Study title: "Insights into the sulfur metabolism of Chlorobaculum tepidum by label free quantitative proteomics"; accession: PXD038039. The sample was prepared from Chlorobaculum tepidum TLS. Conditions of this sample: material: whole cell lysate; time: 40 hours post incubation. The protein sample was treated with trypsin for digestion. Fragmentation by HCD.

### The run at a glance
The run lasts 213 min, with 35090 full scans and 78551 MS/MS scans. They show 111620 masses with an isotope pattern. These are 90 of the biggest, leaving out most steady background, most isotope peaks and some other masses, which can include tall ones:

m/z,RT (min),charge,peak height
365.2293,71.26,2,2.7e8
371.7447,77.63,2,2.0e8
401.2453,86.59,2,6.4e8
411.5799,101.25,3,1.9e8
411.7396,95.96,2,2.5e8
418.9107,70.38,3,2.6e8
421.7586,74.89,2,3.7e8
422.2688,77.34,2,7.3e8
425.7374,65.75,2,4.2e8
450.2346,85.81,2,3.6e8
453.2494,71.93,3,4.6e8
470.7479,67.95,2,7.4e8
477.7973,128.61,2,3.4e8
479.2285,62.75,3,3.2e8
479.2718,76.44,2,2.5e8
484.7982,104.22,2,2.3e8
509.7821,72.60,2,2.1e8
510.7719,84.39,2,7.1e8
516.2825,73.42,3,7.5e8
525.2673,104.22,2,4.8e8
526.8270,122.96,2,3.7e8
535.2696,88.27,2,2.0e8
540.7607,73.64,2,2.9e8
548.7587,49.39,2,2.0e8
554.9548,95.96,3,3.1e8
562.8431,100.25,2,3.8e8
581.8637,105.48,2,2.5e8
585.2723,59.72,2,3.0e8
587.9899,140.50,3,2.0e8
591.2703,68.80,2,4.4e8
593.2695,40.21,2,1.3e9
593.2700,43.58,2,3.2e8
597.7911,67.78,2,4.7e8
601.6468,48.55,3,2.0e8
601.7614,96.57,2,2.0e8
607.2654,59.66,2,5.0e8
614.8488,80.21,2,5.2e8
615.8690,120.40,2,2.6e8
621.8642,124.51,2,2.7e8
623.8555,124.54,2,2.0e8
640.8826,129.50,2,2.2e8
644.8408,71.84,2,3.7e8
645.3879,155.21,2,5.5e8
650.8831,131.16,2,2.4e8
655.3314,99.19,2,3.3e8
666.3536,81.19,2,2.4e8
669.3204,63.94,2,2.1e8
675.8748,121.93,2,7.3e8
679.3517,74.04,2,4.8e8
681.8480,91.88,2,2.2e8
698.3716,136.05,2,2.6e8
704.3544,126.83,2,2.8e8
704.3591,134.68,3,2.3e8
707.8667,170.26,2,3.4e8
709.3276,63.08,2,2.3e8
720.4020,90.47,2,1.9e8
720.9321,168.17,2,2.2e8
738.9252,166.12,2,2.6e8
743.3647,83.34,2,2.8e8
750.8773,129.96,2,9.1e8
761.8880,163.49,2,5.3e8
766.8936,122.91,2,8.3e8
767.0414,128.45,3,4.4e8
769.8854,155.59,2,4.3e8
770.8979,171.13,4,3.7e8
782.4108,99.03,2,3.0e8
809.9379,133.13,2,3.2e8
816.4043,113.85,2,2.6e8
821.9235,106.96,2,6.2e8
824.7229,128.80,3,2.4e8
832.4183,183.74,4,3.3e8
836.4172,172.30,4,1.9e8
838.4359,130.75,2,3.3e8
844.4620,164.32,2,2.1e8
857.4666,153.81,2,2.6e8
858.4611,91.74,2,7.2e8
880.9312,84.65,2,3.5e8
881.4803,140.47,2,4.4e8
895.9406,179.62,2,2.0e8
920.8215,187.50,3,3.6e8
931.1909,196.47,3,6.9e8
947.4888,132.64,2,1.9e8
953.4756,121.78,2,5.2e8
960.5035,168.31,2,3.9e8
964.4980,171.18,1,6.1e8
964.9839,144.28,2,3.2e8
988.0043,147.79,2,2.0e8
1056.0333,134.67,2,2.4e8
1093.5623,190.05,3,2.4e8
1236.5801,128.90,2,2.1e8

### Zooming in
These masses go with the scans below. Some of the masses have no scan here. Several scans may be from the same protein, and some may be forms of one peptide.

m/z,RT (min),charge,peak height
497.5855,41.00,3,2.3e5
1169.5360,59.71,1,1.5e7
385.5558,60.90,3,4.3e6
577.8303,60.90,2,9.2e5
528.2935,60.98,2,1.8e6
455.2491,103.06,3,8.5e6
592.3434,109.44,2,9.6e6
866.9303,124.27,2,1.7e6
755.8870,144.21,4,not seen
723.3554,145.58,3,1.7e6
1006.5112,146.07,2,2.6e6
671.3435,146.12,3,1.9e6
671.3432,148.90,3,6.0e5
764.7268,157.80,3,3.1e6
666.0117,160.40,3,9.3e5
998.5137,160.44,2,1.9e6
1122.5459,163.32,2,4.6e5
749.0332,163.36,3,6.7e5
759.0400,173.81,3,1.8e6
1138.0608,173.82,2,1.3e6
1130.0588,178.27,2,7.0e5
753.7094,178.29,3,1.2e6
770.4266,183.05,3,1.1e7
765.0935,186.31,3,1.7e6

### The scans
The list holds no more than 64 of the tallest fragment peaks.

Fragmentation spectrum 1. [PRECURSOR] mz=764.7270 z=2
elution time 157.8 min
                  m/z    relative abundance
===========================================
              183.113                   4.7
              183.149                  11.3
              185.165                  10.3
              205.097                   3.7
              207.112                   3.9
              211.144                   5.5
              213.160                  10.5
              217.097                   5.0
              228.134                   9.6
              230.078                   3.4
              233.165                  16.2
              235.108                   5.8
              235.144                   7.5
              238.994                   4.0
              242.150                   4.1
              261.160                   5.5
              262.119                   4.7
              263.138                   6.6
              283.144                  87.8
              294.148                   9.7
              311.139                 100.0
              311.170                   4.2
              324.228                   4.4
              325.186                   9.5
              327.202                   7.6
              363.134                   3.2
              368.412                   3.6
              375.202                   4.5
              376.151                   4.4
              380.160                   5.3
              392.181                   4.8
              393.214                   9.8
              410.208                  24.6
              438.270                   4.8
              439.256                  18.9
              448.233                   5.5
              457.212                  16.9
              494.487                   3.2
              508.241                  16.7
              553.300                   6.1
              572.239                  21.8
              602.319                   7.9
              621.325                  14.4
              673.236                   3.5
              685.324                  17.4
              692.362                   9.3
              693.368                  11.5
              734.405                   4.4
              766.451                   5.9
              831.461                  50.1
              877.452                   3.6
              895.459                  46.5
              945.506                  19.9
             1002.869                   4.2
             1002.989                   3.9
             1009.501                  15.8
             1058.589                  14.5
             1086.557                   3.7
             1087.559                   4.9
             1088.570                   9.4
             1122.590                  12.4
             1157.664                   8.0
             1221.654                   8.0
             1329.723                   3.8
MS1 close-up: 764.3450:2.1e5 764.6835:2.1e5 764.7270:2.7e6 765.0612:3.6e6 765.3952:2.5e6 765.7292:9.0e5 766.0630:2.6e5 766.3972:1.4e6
Best candidate: unknown

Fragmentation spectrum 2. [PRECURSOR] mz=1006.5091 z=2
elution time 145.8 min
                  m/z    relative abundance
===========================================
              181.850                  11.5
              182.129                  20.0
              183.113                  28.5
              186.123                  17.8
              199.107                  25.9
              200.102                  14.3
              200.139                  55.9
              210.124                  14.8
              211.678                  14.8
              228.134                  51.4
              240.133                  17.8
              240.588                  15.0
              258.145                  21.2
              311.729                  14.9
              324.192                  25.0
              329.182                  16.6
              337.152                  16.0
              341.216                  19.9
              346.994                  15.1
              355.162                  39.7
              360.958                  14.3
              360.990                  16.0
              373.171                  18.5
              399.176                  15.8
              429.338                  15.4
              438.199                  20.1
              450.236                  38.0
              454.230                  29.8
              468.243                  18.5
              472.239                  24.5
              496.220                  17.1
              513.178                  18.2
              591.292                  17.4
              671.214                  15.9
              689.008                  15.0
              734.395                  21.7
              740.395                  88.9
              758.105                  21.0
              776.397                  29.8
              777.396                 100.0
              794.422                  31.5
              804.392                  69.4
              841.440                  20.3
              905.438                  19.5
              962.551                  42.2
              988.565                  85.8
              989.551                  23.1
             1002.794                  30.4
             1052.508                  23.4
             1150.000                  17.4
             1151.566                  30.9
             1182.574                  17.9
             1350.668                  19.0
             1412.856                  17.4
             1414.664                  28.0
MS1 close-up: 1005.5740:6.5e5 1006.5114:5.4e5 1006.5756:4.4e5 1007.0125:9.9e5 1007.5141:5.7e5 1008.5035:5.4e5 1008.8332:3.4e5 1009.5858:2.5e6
Best candidate: QVLSGIAQYFTPEQM[Oxidation]VGK (prob. 90%)
Source protein: Methionine--tRNA ligase (metG, P59077)
Annotation: y7-CH4SO (740.40) | y7 (804.39) | a2 (200.14) | b2 (228.13) | internal PEQ (355.16) | y4 (450.24) | y10-CH4SO (1151.57) | y12 (1414.66) | b3-NH3 (324.19) | y9 (1052.51) | internal LSG (258.15) | y8-CH4SO (841.44) | b3 (341.22) | y8 (905.44) | y12-CH4SO (1350.67) | b5-NH3 (468.24) | y2-H2O (186.12) | internal LSG-H2O (240.13) | internal SGIA (329.18) | internal PEQ-H2O (337.15) | b2-H2O (210.12)

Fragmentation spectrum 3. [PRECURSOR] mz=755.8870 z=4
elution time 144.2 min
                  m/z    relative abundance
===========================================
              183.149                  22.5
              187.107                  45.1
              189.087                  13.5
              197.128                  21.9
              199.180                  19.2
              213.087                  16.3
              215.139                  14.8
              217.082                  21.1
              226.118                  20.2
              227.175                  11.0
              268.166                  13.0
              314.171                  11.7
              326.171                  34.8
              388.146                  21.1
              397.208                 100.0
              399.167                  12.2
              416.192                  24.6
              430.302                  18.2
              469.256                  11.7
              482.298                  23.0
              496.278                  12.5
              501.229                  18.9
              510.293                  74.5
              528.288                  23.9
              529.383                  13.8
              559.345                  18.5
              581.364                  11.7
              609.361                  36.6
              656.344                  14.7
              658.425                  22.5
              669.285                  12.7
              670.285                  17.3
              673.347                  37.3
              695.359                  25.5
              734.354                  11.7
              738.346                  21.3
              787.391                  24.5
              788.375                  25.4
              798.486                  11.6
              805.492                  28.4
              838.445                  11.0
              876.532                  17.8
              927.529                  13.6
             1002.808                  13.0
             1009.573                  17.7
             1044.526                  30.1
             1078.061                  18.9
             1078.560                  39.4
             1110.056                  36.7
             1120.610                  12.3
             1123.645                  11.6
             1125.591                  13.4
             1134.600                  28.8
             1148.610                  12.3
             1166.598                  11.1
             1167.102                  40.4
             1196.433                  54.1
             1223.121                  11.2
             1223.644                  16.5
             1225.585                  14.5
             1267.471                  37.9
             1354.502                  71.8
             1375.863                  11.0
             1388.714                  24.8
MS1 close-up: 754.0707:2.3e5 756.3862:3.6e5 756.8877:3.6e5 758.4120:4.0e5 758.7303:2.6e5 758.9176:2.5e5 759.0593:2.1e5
Best candidate: unassigned
Some peaks fit a peptide that may have been co-isolated: SVDTGNIITM[Oxidation]DRTPIGPDENAFELLKR, charge 4, m/z 755.38; its peaks: b2 (187.11) | y4 (529.38) | y5 (658.43) | y6 (805.49) | y7 (876.53) | y12 (1388.71)

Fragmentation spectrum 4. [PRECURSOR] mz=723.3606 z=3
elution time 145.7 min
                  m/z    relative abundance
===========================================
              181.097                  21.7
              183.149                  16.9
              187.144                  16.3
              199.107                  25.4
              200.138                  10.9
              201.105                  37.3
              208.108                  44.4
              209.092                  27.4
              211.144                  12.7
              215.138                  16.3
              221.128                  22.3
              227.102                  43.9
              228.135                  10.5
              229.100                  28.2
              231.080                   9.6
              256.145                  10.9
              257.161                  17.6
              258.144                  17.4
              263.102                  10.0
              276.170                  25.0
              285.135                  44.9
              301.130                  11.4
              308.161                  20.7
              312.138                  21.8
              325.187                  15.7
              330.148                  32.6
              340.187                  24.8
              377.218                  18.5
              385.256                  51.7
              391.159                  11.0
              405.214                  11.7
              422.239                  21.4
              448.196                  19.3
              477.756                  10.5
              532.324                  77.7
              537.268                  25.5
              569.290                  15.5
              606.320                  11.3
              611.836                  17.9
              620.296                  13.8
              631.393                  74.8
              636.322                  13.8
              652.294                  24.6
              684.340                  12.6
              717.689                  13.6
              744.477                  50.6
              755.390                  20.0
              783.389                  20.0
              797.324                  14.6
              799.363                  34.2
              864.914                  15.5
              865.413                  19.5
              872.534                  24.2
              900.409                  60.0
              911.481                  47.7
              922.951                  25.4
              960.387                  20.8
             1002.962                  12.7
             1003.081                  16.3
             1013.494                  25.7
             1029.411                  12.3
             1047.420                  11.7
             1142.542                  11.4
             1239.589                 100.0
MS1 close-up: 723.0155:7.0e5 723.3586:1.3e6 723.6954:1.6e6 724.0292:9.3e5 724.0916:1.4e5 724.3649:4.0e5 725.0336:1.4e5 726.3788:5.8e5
Best candidate: QPVPMTFKPEITFDDFQK (prob. 99%)
Source protein: Methionine--tRNA ligase (metG, P59077)
Annotation: y10 (1239.59) | y7 (900.41) | b8-H2O (911.48) | b2-H2O (208.11) | y6 (799.36) | internal PMT (330.15) | b2-NH3 (209.09) | y8 (1013.49) | y4 (537.27) | internal PEI (340.19) | y5 (652.29) | internal PMT-H2O (312.14) | b4 (422.24) | b3-NH3 (308.16) | b7-H2O (783.39) | b15-NH3 2+ (865.41) | internal TFK (377.22) | y2-H2O (257.16) | y2-NH3 (258.14) | b3 (325.19) | b15-H2O 2+ (864.91) | b10-H2O 2+ (569.29) | y10 2+ (620.30) | b6-H2O (636.32) | p-NH3 3+ (717.69) | y11 2+ (684.34) | b4-NH3 (405.21) | y9 (1142.54) | internal DFQ (391.16)
Apparently also in the isolation window: FHYYEGYSM[Oxidation]TQIVFPIR, charge 3, m/z 723.02; its peaks: b2 (285.14) | y3 (385.26) | b3 (448.20) | y4 (532.32) | y5 (631.39) | y6 (744.48) | b6 (797.32) | y7 (872.53) | b7 (960.39) | b8 (1047.42)

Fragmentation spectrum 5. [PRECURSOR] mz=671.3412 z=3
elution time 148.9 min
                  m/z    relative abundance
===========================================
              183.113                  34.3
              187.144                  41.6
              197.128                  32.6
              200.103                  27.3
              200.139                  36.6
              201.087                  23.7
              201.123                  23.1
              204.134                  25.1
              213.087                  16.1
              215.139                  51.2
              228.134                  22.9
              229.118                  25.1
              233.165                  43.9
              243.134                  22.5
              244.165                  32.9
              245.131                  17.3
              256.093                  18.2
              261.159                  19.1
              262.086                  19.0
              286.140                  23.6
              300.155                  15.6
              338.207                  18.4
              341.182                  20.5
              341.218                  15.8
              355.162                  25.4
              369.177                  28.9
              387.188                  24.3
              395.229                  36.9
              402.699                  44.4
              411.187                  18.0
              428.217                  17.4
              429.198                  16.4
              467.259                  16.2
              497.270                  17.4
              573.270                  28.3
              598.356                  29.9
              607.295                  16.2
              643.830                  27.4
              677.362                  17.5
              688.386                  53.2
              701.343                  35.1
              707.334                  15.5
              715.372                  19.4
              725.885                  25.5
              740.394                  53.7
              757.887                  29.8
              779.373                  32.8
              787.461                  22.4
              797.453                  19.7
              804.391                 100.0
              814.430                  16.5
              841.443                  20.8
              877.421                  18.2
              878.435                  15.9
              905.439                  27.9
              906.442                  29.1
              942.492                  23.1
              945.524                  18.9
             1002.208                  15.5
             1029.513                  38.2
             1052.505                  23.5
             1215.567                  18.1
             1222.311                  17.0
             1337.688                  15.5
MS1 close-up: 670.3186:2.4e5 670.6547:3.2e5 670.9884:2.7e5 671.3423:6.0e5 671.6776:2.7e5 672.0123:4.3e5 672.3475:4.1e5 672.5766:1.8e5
The same neutral mass as scan 2, in a different charge state, but 3 min later. Shared peaks include that scan's b2, b3, y7, y8 and y9.
Best candidate: QVLSGIAQYFTPEQM[Oxidation]VGK (prob. 98%)
Source protein: Methionine--tRNA ligase (metG, P59077)
Annotation: y7 (804.39) | y7-CH4SO (740.39) | y7 2+ (402.70) | a2 (200.14) | b6 (598.36) | y8 M+1 (906.44) | y8 (905.44) | internal PEQ (355.16) | y2 (204.13) | y9 (1052.51) | b2 (228.13) | y8-CH4SO (841.44) | b8 (797.45) | y10 (1215.57) | b5-H2O (467.26) | b3 (341.22) | y6 (707.33)

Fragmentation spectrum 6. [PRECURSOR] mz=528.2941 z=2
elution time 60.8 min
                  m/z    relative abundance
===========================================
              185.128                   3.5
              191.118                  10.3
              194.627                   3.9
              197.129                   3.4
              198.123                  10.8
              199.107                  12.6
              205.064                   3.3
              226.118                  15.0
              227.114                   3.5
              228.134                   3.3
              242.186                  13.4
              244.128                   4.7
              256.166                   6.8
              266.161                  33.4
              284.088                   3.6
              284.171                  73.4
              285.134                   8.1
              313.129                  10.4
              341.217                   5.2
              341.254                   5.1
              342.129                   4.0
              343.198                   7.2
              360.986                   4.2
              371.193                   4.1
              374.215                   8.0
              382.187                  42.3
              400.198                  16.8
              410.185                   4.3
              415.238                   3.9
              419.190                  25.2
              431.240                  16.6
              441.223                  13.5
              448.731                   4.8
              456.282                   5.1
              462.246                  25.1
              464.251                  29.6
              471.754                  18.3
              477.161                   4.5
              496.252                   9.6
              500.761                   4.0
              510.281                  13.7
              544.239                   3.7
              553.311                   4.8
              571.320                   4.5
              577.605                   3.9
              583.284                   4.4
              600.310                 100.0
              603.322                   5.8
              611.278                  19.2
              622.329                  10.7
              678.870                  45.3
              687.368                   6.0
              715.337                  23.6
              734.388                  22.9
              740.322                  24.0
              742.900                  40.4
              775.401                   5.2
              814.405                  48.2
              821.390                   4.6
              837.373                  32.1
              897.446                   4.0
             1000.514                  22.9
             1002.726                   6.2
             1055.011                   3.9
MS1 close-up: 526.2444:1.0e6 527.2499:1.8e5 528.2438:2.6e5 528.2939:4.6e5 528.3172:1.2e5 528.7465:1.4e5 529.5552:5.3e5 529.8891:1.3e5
Best candidate: IKVDPEAAGR (prob. 99%)
Source protein: Methionine--tRNA ligase (metG, P59077)
Annotation: y6 (600.31) | y8 (814.41) | y7 (715.34) | y9 2+ (471.75) | b2 (242.19) | y4 (374.22) | internal KVD (343.20) | b3 (341.25) | b4 (456.28) | y6-NH3 (583.28) | internal DPE (342.13)

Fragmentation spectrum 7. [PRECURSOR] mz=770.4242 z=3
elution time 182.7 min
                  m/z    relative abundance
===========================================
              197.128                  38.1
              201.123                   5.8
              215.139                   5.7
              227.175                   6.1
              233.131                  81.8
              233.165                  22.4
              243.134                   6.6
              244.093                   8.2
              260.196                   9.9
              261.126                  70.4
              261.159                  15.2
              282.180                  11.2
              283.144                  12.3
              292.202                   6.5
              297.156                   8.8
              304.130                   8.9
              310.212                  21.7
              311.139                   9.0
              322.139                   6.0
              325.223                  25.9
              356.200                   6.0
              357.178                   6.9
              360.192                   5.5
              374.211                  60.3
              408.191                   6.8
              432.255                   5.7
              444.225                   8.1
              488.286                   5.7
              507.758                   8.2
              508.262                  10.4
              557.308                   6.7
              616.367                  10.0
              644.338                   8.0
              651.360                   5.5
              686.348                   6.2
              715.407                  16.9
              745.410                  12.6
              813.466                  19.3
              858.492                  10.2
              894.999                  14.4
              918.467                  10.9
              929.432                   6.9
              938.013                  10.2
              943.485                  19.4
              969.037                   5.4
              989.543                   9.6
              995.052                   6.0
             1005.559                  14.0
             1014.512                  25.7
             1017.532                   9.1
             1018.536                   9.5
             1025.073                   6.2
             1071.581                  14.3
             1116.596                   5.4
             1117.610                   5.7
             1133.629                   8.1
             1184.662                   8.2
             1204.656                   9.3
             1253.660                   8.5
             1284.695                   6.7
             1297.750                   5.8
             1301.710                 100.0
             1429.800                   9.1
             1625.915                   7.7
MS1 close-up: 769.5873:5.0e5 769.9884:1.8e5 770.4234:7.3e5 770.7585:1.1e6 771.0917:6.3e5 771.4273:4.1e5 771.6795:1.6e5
Best candidate: M[Oxidation]LLFYPVKPAQFIENELLK (prob. 99%)
Source protein: Uncharacterized protein (CT1924, Q8KB65)
Annotation: y11 (1301.71) | a2 (233.13) | b2 (261.13) | b3 (374.21) | b2-CH4SO (197.13) | internal PVK (325.22) | internal LF-CO (233.17) | b3-CH4SO (310.21) | y14 2+ (813.47) | y12 2+ (715.41) | internal LF (261.16) | y15 2+ (895.00) | y8 (1005.56) | y6 (745.41) | internal FY-CO (283.14) | y7 (858.49) | y5 (616.37) | y2 (260.20) | y10 (1204.66) | y12 (1429.80) | internal FY (311.14) | internal PAQ (297.16) | internal EN (244.09) | internal PAQF (444.23) | y9 (1133.63) | b11-NH3 2+ (644.34) | y14 (1625.92) | internal IEN (357.18) | internal FYP (408.19) | internal PAQFI (557.31) | y11-NH3 (1284.70) | internal IE (243.13) | y17 2+ (1025.07) | internal PAQFIE (686.35) | internal LL (227.18) | b3-H2O (356.20) | internal IE-CO (215.14) | internal YPVK (488.29) | y11 2+ (651.36) | internal YPV (360.19) | y9-NH3 (1116.60)
Apparently also in the isolation window: SSFLETAYLLIKGELPDKER, charge 3, m/z 770.42; its peaks: b3 (322.14) | y3 (432.26) | y8 (943.49) | y9 (1071.58) | y10 (1184.66) | y11 (1297.75)

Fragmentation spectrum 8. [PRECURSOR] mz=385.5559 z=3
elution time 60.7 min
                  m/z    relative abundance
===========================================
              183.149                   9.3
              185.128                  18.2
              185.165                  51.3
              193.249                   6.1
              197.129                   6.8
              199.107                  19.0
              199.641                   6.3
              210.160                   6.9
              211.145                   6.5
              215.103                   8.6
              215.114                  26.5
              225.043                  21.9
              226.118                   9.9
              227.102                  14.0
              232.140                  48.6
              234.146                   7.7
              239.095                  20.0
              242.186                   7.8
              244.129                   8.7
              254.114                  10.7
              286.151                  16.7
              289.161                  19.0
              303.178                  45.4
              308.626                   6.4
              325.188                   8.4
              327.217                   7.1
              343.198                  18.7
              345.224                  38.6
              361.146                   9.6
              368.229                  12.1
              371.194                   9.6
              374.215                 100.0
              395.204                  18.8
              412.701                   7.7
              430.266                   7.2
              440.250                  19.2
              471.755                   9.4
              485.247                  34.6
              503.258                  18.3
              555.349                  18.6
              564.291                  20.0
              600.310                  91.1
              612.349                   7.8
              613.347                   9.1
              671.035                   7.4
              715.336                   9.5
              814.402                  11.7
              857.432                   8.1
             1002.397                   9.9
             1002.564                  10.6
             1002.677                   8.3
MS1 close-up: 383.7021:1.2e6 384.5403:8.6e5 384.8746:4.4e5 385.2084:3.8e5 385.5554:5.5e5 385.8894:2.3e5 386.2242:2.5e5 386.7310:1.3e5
Against scan 6, the neutral mass is about 99.07 Da heavier. Shared peaks include that scan's y4, y6, y7, y8 and y9 2+. Moved by the same mass: that scan's b4 to 555.35 (b5 here).
Best candidate: VIKVDPEAAGR (prob. 99%)
Source protein: Methionine--tRNA ligase (metG, P59077)
Annotation: y4 (374.22) | y6 (600.31) | a2 (185.17) | y2 (232.14) | y3 (303.18) | y5-H2O (485.25) | y2-NH3 (215.11) | internal KVDP (440.25) | internal PE-CO (199.11) | internal KVD (343.20) | b5 (555.35) | y5 (503.26) | y3-NH3 (286.15) | internal PE (227.10) | y8 (814.40) | y7 (715.34) | y9 2+ (471.76) | internal VD (215.10) | internal IK (242.19)

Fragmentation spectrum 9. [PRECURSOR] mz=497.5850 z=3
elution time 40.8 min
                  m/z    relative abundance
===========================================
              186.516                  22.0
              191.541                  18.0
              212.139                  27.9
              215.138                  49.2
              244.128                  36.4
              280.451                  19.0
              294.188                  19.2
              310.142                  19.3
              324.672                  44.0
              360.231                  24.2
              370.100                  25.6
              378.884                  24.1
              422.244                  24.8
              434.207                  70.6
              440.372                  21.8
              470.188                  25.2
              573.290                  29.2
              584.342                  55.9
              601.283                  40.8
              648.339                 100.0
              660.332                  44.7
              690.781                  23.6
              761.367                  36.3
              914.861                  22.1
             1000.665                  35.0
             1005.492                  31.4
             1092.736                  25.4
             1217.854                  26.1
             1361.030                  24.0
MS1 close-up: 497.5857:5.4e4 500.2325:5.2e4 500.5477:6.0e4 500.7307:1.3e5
Best candidate: IEDKDIEPEM[Oxidation]KK (prob. 90%)
Source protein: Methionine--tRNA ligase (metG, P59077)
Annotation: y5 (648.34) | y5-CH4SO (584.34) | a2 (215.14) | y5 2+ (324.67) | b5 (601.28) | y8 (1005.49) | a5 (573.29) | y3 (422.24)

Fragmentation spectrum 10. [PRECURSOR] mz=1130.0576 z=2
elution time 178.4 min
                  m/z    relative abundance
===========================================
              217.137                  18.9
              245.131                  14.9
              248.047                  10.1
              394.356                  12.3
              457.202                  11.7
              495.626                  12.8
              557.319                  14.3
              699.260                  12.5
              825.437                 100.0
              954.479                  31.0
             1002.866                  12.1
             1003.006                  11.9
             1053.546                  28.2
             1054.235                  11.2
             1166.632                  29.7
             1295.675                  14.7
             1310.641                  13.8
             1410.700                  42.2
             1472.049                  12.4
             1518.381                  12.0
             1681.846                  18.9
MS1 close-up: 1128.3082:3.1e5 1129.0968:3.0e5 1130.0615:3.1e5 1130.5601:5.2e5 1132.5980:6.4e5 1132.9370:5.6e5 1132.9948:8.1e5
Best candidate: MLGFEGTIDELVEPGNPVWR (prob. 90%)
Source protein: Methionine--tRNA ligase (metG, P59077)
Annotation: y7 (825.44) | y12 (1410.70) | y8 (954.48) | y10 (1166.63) | y9 (1053.55) | a2 (217.14) | y15 (1681.85) | b2 (245.13) | y11 (1295.68) | y4 (557.32)

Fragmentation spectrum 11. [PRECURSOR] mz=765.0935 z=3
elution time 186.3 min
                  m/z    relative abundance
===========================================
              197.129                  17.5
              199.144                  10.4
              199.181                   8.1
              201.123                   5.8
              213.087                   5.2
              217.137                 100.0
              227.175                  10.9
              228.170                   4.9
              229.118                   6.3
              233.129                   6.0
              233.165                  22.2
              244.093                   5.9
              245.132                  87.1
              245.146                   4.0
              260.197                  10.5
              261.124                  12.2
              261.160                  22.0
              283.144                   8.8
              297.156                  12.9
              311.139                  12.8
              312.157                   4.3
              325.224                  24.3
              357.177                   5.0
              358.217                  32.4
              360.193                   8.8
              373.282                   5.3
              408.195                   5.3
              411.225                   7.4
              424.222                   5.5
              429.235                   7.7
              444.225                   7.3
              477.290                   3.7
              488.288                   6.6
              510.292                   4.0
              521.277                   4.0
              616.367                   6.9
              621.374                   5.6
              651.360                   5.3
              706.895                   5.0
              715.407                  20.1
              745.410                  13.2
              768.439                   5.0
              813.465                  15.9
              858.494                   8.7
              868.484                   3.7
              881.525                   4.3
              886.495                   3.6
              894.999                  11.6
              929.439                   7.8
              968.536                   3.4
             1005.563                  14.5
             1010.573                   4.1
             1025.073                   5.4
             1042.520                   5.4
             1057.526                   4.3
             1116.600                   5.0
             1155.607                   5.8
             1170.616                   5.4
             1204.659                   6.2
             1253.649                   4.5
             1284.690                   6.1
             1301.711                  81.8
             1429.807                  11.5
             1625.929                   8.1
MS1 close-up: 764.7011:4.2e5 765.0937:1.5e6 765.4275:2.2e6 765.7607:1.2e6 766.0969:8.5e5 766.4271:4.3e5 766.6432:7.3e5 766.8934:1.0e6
Compared with scan 7, the neutral mass is about 15.99 Da lighter. Recurring here: that scan's y11, y11 2+, y12, y12 2+, y14, y14 2+, y15 2+ and y17 2+. Shifted by that mass: scan 7's b2 to 245.13, b3 to 358.22.
Best candidate: MLLFYPVKPAQFIENELLK (prob. 99%)
Source protein: Uncharacterized protein (CT1924, Q8KB65)
Annotation: a2 (217.14) | b2 (245.13) | y11 (1301.71) | b3 (358.22) | internal PVK (325.22) | internal LF-CO (233.17) | internal LF (261.16) | y12 2+ (715.41) | internal PV (197.13) | y14 2+ (813.47) | y8 (1005.56) | y6 (745.41) | internal PAQ (297.16) | internal FY (311.14) | internal YP (261.12) | y15 2+ (895.00) | y12 (1429.81) | internal LL (227.18) | y2 (260.20) | internal FY-CO (283.14) | internal YPV (360.19) | y7 (858.49) | y14 (1625.93) | internal LL-CO (199.18) | internal PAQF (444.23) | y5 (616.37) | internal YPVK (488.29) | y10 (1204.66) | y11-NH3 (1284.69) | internal YP-CO (233.13) | internal EN (244.09) | internal PVKPAQ (621.37) | internal LFY (424.22) | y17 2+ (1025.07) | internal FYP (408.20) | y3 (373.28) | y11 2+ (651.36) | internal IEN (357.18) | y12-NH3 2+ (706.90) | y9-NH3 (1116.60) | internal VK (228.17) | internal LFYP (521.28) | y16 2+ (968.54)

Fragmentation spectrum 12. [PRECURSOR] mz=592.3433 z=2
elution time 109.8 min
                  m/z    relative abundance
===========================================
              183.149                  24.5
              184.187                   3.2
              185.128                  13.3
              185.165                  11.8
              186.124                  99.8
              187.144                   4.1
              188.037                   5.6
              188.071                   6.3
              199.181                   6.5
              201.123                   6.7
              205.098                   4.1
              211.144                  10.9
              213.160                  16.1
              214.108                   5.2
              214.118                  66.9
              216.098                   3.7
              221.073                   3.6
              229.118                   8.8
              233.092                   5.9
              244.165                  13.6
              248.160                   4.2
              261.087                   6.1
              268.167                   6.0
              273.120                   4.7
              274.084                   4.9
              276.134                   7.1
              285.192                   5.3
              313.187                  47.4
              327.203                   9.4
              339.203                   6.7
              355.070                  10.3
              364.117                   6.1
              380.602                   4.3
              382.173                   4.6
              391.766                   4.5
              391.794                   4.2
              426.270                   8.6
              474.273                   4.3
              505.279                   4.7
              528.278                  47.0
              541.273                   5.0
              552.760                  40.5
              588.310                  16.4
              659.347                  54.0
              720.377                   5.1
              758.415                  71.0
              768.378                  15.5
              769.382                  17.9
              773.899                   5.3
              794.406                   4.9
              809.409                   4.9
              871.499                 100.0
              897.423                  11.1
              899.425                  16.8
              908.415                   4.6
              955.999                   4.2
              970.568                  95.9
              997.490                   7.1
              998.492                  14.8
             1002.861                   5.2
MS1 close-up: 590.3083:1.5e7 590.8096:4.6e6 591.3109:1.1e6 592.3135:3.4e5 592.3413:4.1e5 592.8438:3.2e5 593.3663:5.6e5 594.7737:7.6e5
Best candidate: NVVLVANLADR (prob. 99%)
Source protein: Methionine--tRNA ligase (metG, P59077)
Annotation: y8 (871.50) | a2 (186.12) | y9 (970.57) | y7 (758.42) | b2 (214.12) | y6 (659.35) | b3 (313.19) | y5 (588.31) | internal VL (213.16) | internal LA (185.13) | internal VL-CO (185.17) | b4 (426.27) | a3 (285.19) | y2-NH3 (273.12)

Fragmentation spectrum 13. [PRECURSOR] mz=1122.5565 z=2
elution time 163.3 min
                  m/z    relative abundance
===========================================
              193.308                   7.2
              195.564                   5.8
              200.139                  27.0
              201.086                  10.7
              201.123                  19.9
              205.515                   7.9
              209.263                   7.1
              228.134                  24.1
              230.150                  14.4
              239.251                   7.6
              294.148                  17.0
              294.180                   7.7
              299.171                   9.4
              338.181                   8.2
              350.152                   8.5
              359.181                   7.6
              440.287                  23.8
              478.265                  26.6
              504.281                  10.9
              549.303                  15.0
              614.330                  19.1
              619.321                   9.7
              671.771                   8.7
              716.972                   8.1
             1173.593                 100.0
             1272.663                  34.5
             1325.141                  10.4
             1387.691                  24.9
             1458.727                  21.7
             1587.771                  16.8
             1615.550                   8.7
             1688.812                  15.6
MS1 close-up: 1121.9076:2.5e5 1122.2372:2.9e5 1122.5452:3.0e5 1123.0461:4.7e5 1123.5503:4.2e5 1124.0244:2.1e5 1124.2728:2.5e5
Best candidate: NIAEQTEADVPSFVEYIYR (prob. 90%)
Source protein: Citrate transporter (CT0294, Q8KFM8)
Annotation: y9 (1173.59) | y10 (1272.66) | a2 (200.14) | y11 (1387.69) | b2 (228.13) | y12 (1458.73) | y4 (614.33) | y13 (1587.77) | y14 (1688.81) | internal AE (201.09) | b3 (299.17) | y2 (338.18)

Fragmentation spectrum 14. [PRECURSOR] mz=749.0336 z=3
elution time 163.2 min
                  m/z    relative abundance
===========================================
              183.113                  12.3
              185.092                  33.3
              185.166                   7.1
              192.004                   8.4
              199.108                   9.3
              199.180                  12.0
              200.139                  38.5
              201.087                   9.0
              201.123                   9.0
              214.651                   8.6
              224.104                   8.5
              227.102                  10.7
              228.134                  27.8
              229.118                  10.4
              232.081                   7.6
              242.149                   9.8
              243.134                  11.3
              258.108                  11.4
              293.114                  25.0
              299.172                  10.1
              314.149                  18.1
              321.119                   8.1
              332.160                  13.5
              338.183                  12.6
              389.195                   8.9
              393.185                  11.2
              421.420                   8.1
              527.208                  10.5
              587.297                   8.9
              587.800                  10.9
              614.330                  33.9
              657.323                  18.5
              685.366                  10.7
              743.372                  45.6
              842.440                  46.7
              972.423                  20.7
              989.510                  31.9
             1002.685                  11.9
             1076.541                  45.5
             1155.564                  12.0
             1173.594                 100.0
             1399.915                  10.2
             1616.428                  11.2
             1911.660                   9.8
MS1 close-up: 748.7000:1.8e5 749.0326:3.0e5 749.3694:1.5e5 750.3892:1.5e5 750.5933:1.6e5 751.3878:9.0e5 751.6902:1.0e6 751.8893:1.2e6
Best candidate: NIAEQTEADVPSFVEYIYR via the M+1 peak (prob. 99%)
Source protein: Citrate transporter (CT0294, Q8KFM8)
Annotation: y9 (1173.59) | y6 (842.44) | y5 (743.37) | y8 (1076.54) | a2 (200.14) | y4 (614.33) | internal PS (185.09) | y7 (989.51) | b2 (228.13) | internal EY (293.11) | b9 (972.42) | b6 (657.32) | internal PSF-H2O (314.15) | internal PSF (332.16) | y2 (338.18) | internal EQ (258.11) | y9 2+ M+1 (587.80) | internal VE (229.12) | b3 (299.17) | internal AE (201.09) | internal VE-CO (201.12) | y9 2+ (587.30)

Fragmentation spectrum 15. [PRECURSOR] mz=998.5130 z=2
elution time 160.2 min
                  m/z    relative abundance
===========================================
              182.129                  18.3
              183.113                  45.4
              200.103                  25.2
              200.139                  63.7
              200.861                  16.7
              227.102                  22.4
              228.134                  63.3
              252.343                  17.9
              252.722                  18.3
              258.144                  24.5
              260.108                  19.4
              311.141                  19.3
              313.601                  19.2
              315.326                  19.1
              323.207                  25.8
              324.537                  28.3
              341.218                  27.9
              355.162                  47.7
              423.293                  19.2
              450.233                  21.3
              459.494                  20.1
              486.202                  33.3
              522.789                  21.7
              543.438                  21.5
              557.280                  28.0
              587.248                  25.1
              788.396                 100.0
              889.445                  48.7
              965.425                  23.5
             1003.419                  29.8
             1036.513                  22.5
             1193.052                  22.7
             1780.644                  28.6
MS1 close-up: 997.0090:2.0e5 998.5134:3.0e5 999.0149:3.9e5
Relative to scan 5, this peptide measures about 15.99 Da lighter. Shared peaks include that scan's b2 and b3. Shifted by that mass: scan 5's y7 to 788.40, y8 to 889.45, y9 to 1036.51.
Best candidate: QVLSGIAQYFTPEQMVGK (prob. 90%)
Source protein: Methionine--tRNA ligase (metG, P59077)
Annotation: y7 (788.40) | a2 (200.14) | b2 (228.13) | y8 (889.45) | internal PEQ (355.16) | internal PEQM (486.20) | b3 (341.22) | b3-H2O (323.21) | internal LSG (258.14) | y9 (1036.51)

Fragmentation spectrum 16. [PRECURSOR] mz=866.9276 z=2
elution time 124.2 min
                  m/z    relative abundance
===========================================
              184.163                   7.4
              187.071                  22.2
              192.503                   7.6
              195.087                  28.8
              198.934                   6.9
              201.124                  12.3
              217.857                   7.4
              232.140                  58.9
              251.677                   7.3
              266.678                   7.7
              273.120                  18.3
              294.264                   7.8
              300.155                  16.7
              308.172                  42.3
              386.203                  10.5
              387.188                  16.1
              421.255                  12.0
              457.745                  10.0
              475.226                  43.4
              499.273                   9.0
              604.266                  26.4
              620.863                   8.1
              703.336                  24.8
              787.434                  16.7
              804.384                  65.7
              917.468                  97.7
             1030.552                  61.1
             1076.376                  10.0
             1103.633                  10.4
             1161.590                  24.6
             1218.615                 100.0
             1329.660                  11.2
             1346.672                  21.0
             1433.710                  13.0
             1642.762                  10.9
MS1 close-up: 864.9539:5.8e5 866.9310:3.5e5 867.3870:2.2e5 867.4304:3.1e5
Best candidate: GELSQGMILTVEGADGR (prob. 99%)
Source protein: Methionine--tRNA ligase (metG, P59077)
Annotation: y12 (1218.62) | y9 (917.47) | y8 (804.38) | y10 (1030.55) | y2 (232.14) | y5 (475.23) | y6 (604.27) | y7 (703.34) | y11 (1161.59) | b2 (187.07) | y13 (1346.67) | internal SQG (273.12) | b3 (300.16) | b4 (387.19) | y14 (1433.71) | internal LS (201.12) | internal LSQG (386.20)

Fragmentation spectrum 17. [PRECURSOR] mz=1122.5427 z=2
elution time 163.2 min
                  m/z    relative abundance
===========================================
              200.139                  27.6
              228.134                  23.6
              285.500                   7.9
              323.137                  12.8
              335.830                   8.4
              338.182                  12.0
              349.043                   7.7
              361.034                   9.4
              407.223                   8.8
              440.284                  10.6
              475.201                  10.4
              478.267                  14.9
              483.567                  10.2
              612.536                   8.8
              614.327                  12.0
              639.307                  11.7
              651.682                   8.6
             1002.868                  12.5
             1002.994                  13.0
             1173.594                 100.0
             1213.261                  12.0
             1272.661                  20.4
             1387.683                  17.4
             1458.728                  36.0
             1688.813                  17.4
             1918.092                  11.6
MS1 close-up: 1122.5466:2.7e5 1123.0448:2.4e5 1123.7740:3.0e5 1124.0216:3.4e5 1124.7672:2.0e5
Same precursor as scan 13 and at about the same time. Recurring here: that scan's b2, y2, y4, y9, y10, y11, y12 and y14.
Best candidate: NIAEQTEADVPSFVEYIYR (prob. 90%)
Source protein: Citrate transporter (CT0294, Q8KFM8)
Annotation: y9 (1173.59) | y12 (1458.73) | a2 (200.14) | b2 (228.13) | y10 (1272.66) | y14 (1688.81) | y11 (1387.68) | y4 (614.33) | y2 (338.18) | b6-H2O (639.31)

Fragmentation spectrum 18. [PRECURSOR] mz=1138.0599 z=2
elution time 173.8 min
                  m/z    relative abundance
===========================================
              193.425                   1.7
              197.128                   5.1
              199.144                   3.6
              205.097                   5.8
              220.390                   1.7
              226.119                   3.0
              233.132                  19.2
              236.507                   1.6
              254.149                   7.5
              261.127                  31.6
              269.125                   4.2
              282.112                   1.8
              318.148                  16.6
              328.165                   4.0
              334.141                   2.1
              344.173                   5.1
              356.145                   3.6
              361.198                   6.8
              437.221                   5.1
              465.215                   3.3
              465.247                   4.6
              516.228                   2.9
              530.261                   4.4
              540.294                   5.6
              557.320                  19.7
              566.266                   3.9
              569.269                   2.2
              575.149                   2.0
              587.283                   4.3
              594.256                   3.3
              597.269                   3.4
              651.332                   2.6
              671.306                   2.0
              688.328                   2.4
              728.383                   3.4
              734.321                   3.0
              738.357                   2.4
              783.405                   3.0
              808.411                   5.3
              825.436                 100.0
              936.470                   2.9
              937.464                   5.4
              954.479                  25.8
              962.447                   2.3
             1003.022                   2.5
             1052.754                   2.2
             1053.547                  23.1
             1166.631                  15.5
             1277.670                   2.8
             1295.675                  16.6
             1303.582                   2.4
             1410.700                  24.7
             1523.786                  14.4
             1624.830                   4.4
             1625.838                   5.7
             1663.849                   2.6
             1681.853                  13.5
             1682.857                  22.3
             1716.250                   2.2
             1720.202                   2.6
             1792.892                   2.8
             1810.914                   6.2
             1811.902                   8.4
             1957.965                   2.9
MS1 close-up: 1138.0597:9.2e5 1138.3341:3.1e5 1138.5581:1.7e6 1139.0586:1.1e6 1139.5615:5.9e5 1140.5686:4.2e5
Compared with scan 10, this peptide measures about 16.00 Da heavier. The peaks in common include that scan's y4, y7, y8, y9, y10, y11, y12 and y15.
Best candidate: M[Oxidation]LGFEGTIDELVEPGNPVWR (prob. 99%)
Source protein: Methionine--tRNA ligase (metG, P59077)
Annotation: y7 (825.44) | b2 (261.13) | y8 (954.48) | y12 (1410.70) | y9 (1053.55) | y15 M+1 (1682.86) | y4 (557.32) | a2 (233.13) | y11 (1295.68) | b3 (318.15) | y10 (1166.63) | y13 (1523.79) | y15 (1681.85) | b3-CH4SO (254.15) | y2 (361.20) | internal GF (205.10) | y14 M+1 (1625.84) | y4-NH3 (540.29) | y7-NH3 (808.41) | a4 (437.22) | y2-NH3 (344.17) | b2-CH4SO (197.13) | internal PGNPV (465.25) | y14 (1624.83) | b5-CH4SO (530.26) | b6-CH4SO (587.28) | internal PGN (269.13) | a5 (566.27) | y6 (728.38) | b5 (594.26) | b4 (465.22) | b7-H2O (734.32) | y8-H2O (936.47) | y17 (1957.97) | y16-H2O (1792.89) | y11-H2O (1277.67) | y15-H2O (1663.85) | b7-CH4SO (688.33) | internal GFE (334.14)

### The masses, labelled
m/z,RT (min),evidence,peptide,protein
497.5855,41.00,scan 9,IEDKDIEPEM[Oxidation]KK,metG
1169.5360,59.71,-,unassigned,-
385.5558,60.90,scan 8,VIKVDPEAAGR,metG
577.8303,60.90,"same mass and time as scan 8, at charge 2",VIKVDPEAAGR,metG
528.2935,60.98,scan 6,IKVDPEAAGR,metG
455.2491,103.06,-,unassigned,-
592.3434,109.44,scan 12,NVVLVANLADR,metG
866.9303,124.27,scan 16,GELSQGMILTVEGADGR,metG
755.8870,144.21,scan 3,unassigned,-
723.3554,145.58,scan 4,QPVPMTFKPEITFDDFQK,metG
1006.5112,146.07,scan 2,QVLSGIAQYFTPEQM[Oxidation]VGK,metG
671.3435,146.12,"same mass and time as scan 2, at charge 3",QVLSGIAQYFTPEQM[Oxidation]VGK,metG
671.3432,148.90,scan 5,QVLSGIAQYFTPEQM[Oxidation]VGK,metG
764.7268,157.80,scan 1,unassigned,-
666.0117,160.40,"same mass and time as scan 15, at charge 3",QVLSGIAQYFTPEQMVGK,metG
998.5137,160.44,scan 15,QVLSGIAQYFTPEQMVGK,metG
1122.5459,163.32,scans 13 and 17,NIAEQTEADVPSFVEYIYR,Citrate transporter (Q8KFM8)
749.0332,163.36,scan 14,NIAEQTEADVPSFVEYIYR via the M+1 peak,Citrate transporter (Q8KFM8)
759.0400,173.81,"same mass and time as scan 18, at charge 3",M[Oxidation]LGFEGTIDELVEPGNPVWR,metG
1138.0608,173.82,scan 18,M[Oxidation]LGFEGTIDELVEPGNPVWR,metG
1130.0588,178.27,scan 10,MLGFEGTIDELVEPGNPVWR,metG
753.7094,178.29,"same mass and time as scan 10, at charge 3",MLGFEGTIDELVEPGNPVWR,metG
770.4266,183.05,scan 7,M[Oxidation]LLFYPVKPAQFIENELLK,Uncharacterized protein (Q8KB65)
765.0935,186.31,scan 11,MLLFYPVKPAQFIENELLK,Uncharacterized protein (Q8KB65)

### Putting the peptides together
- Scans 2, 4, 5, 6, 8, 9, 10, 12, 15, 16 and 18: 8 peptides of Methionine--tRNA ligase (metG, P59077). These scans cover residues 478-488, 518-537, 561-572, 588-605, 638-666 and 670-686 of its 703 residues.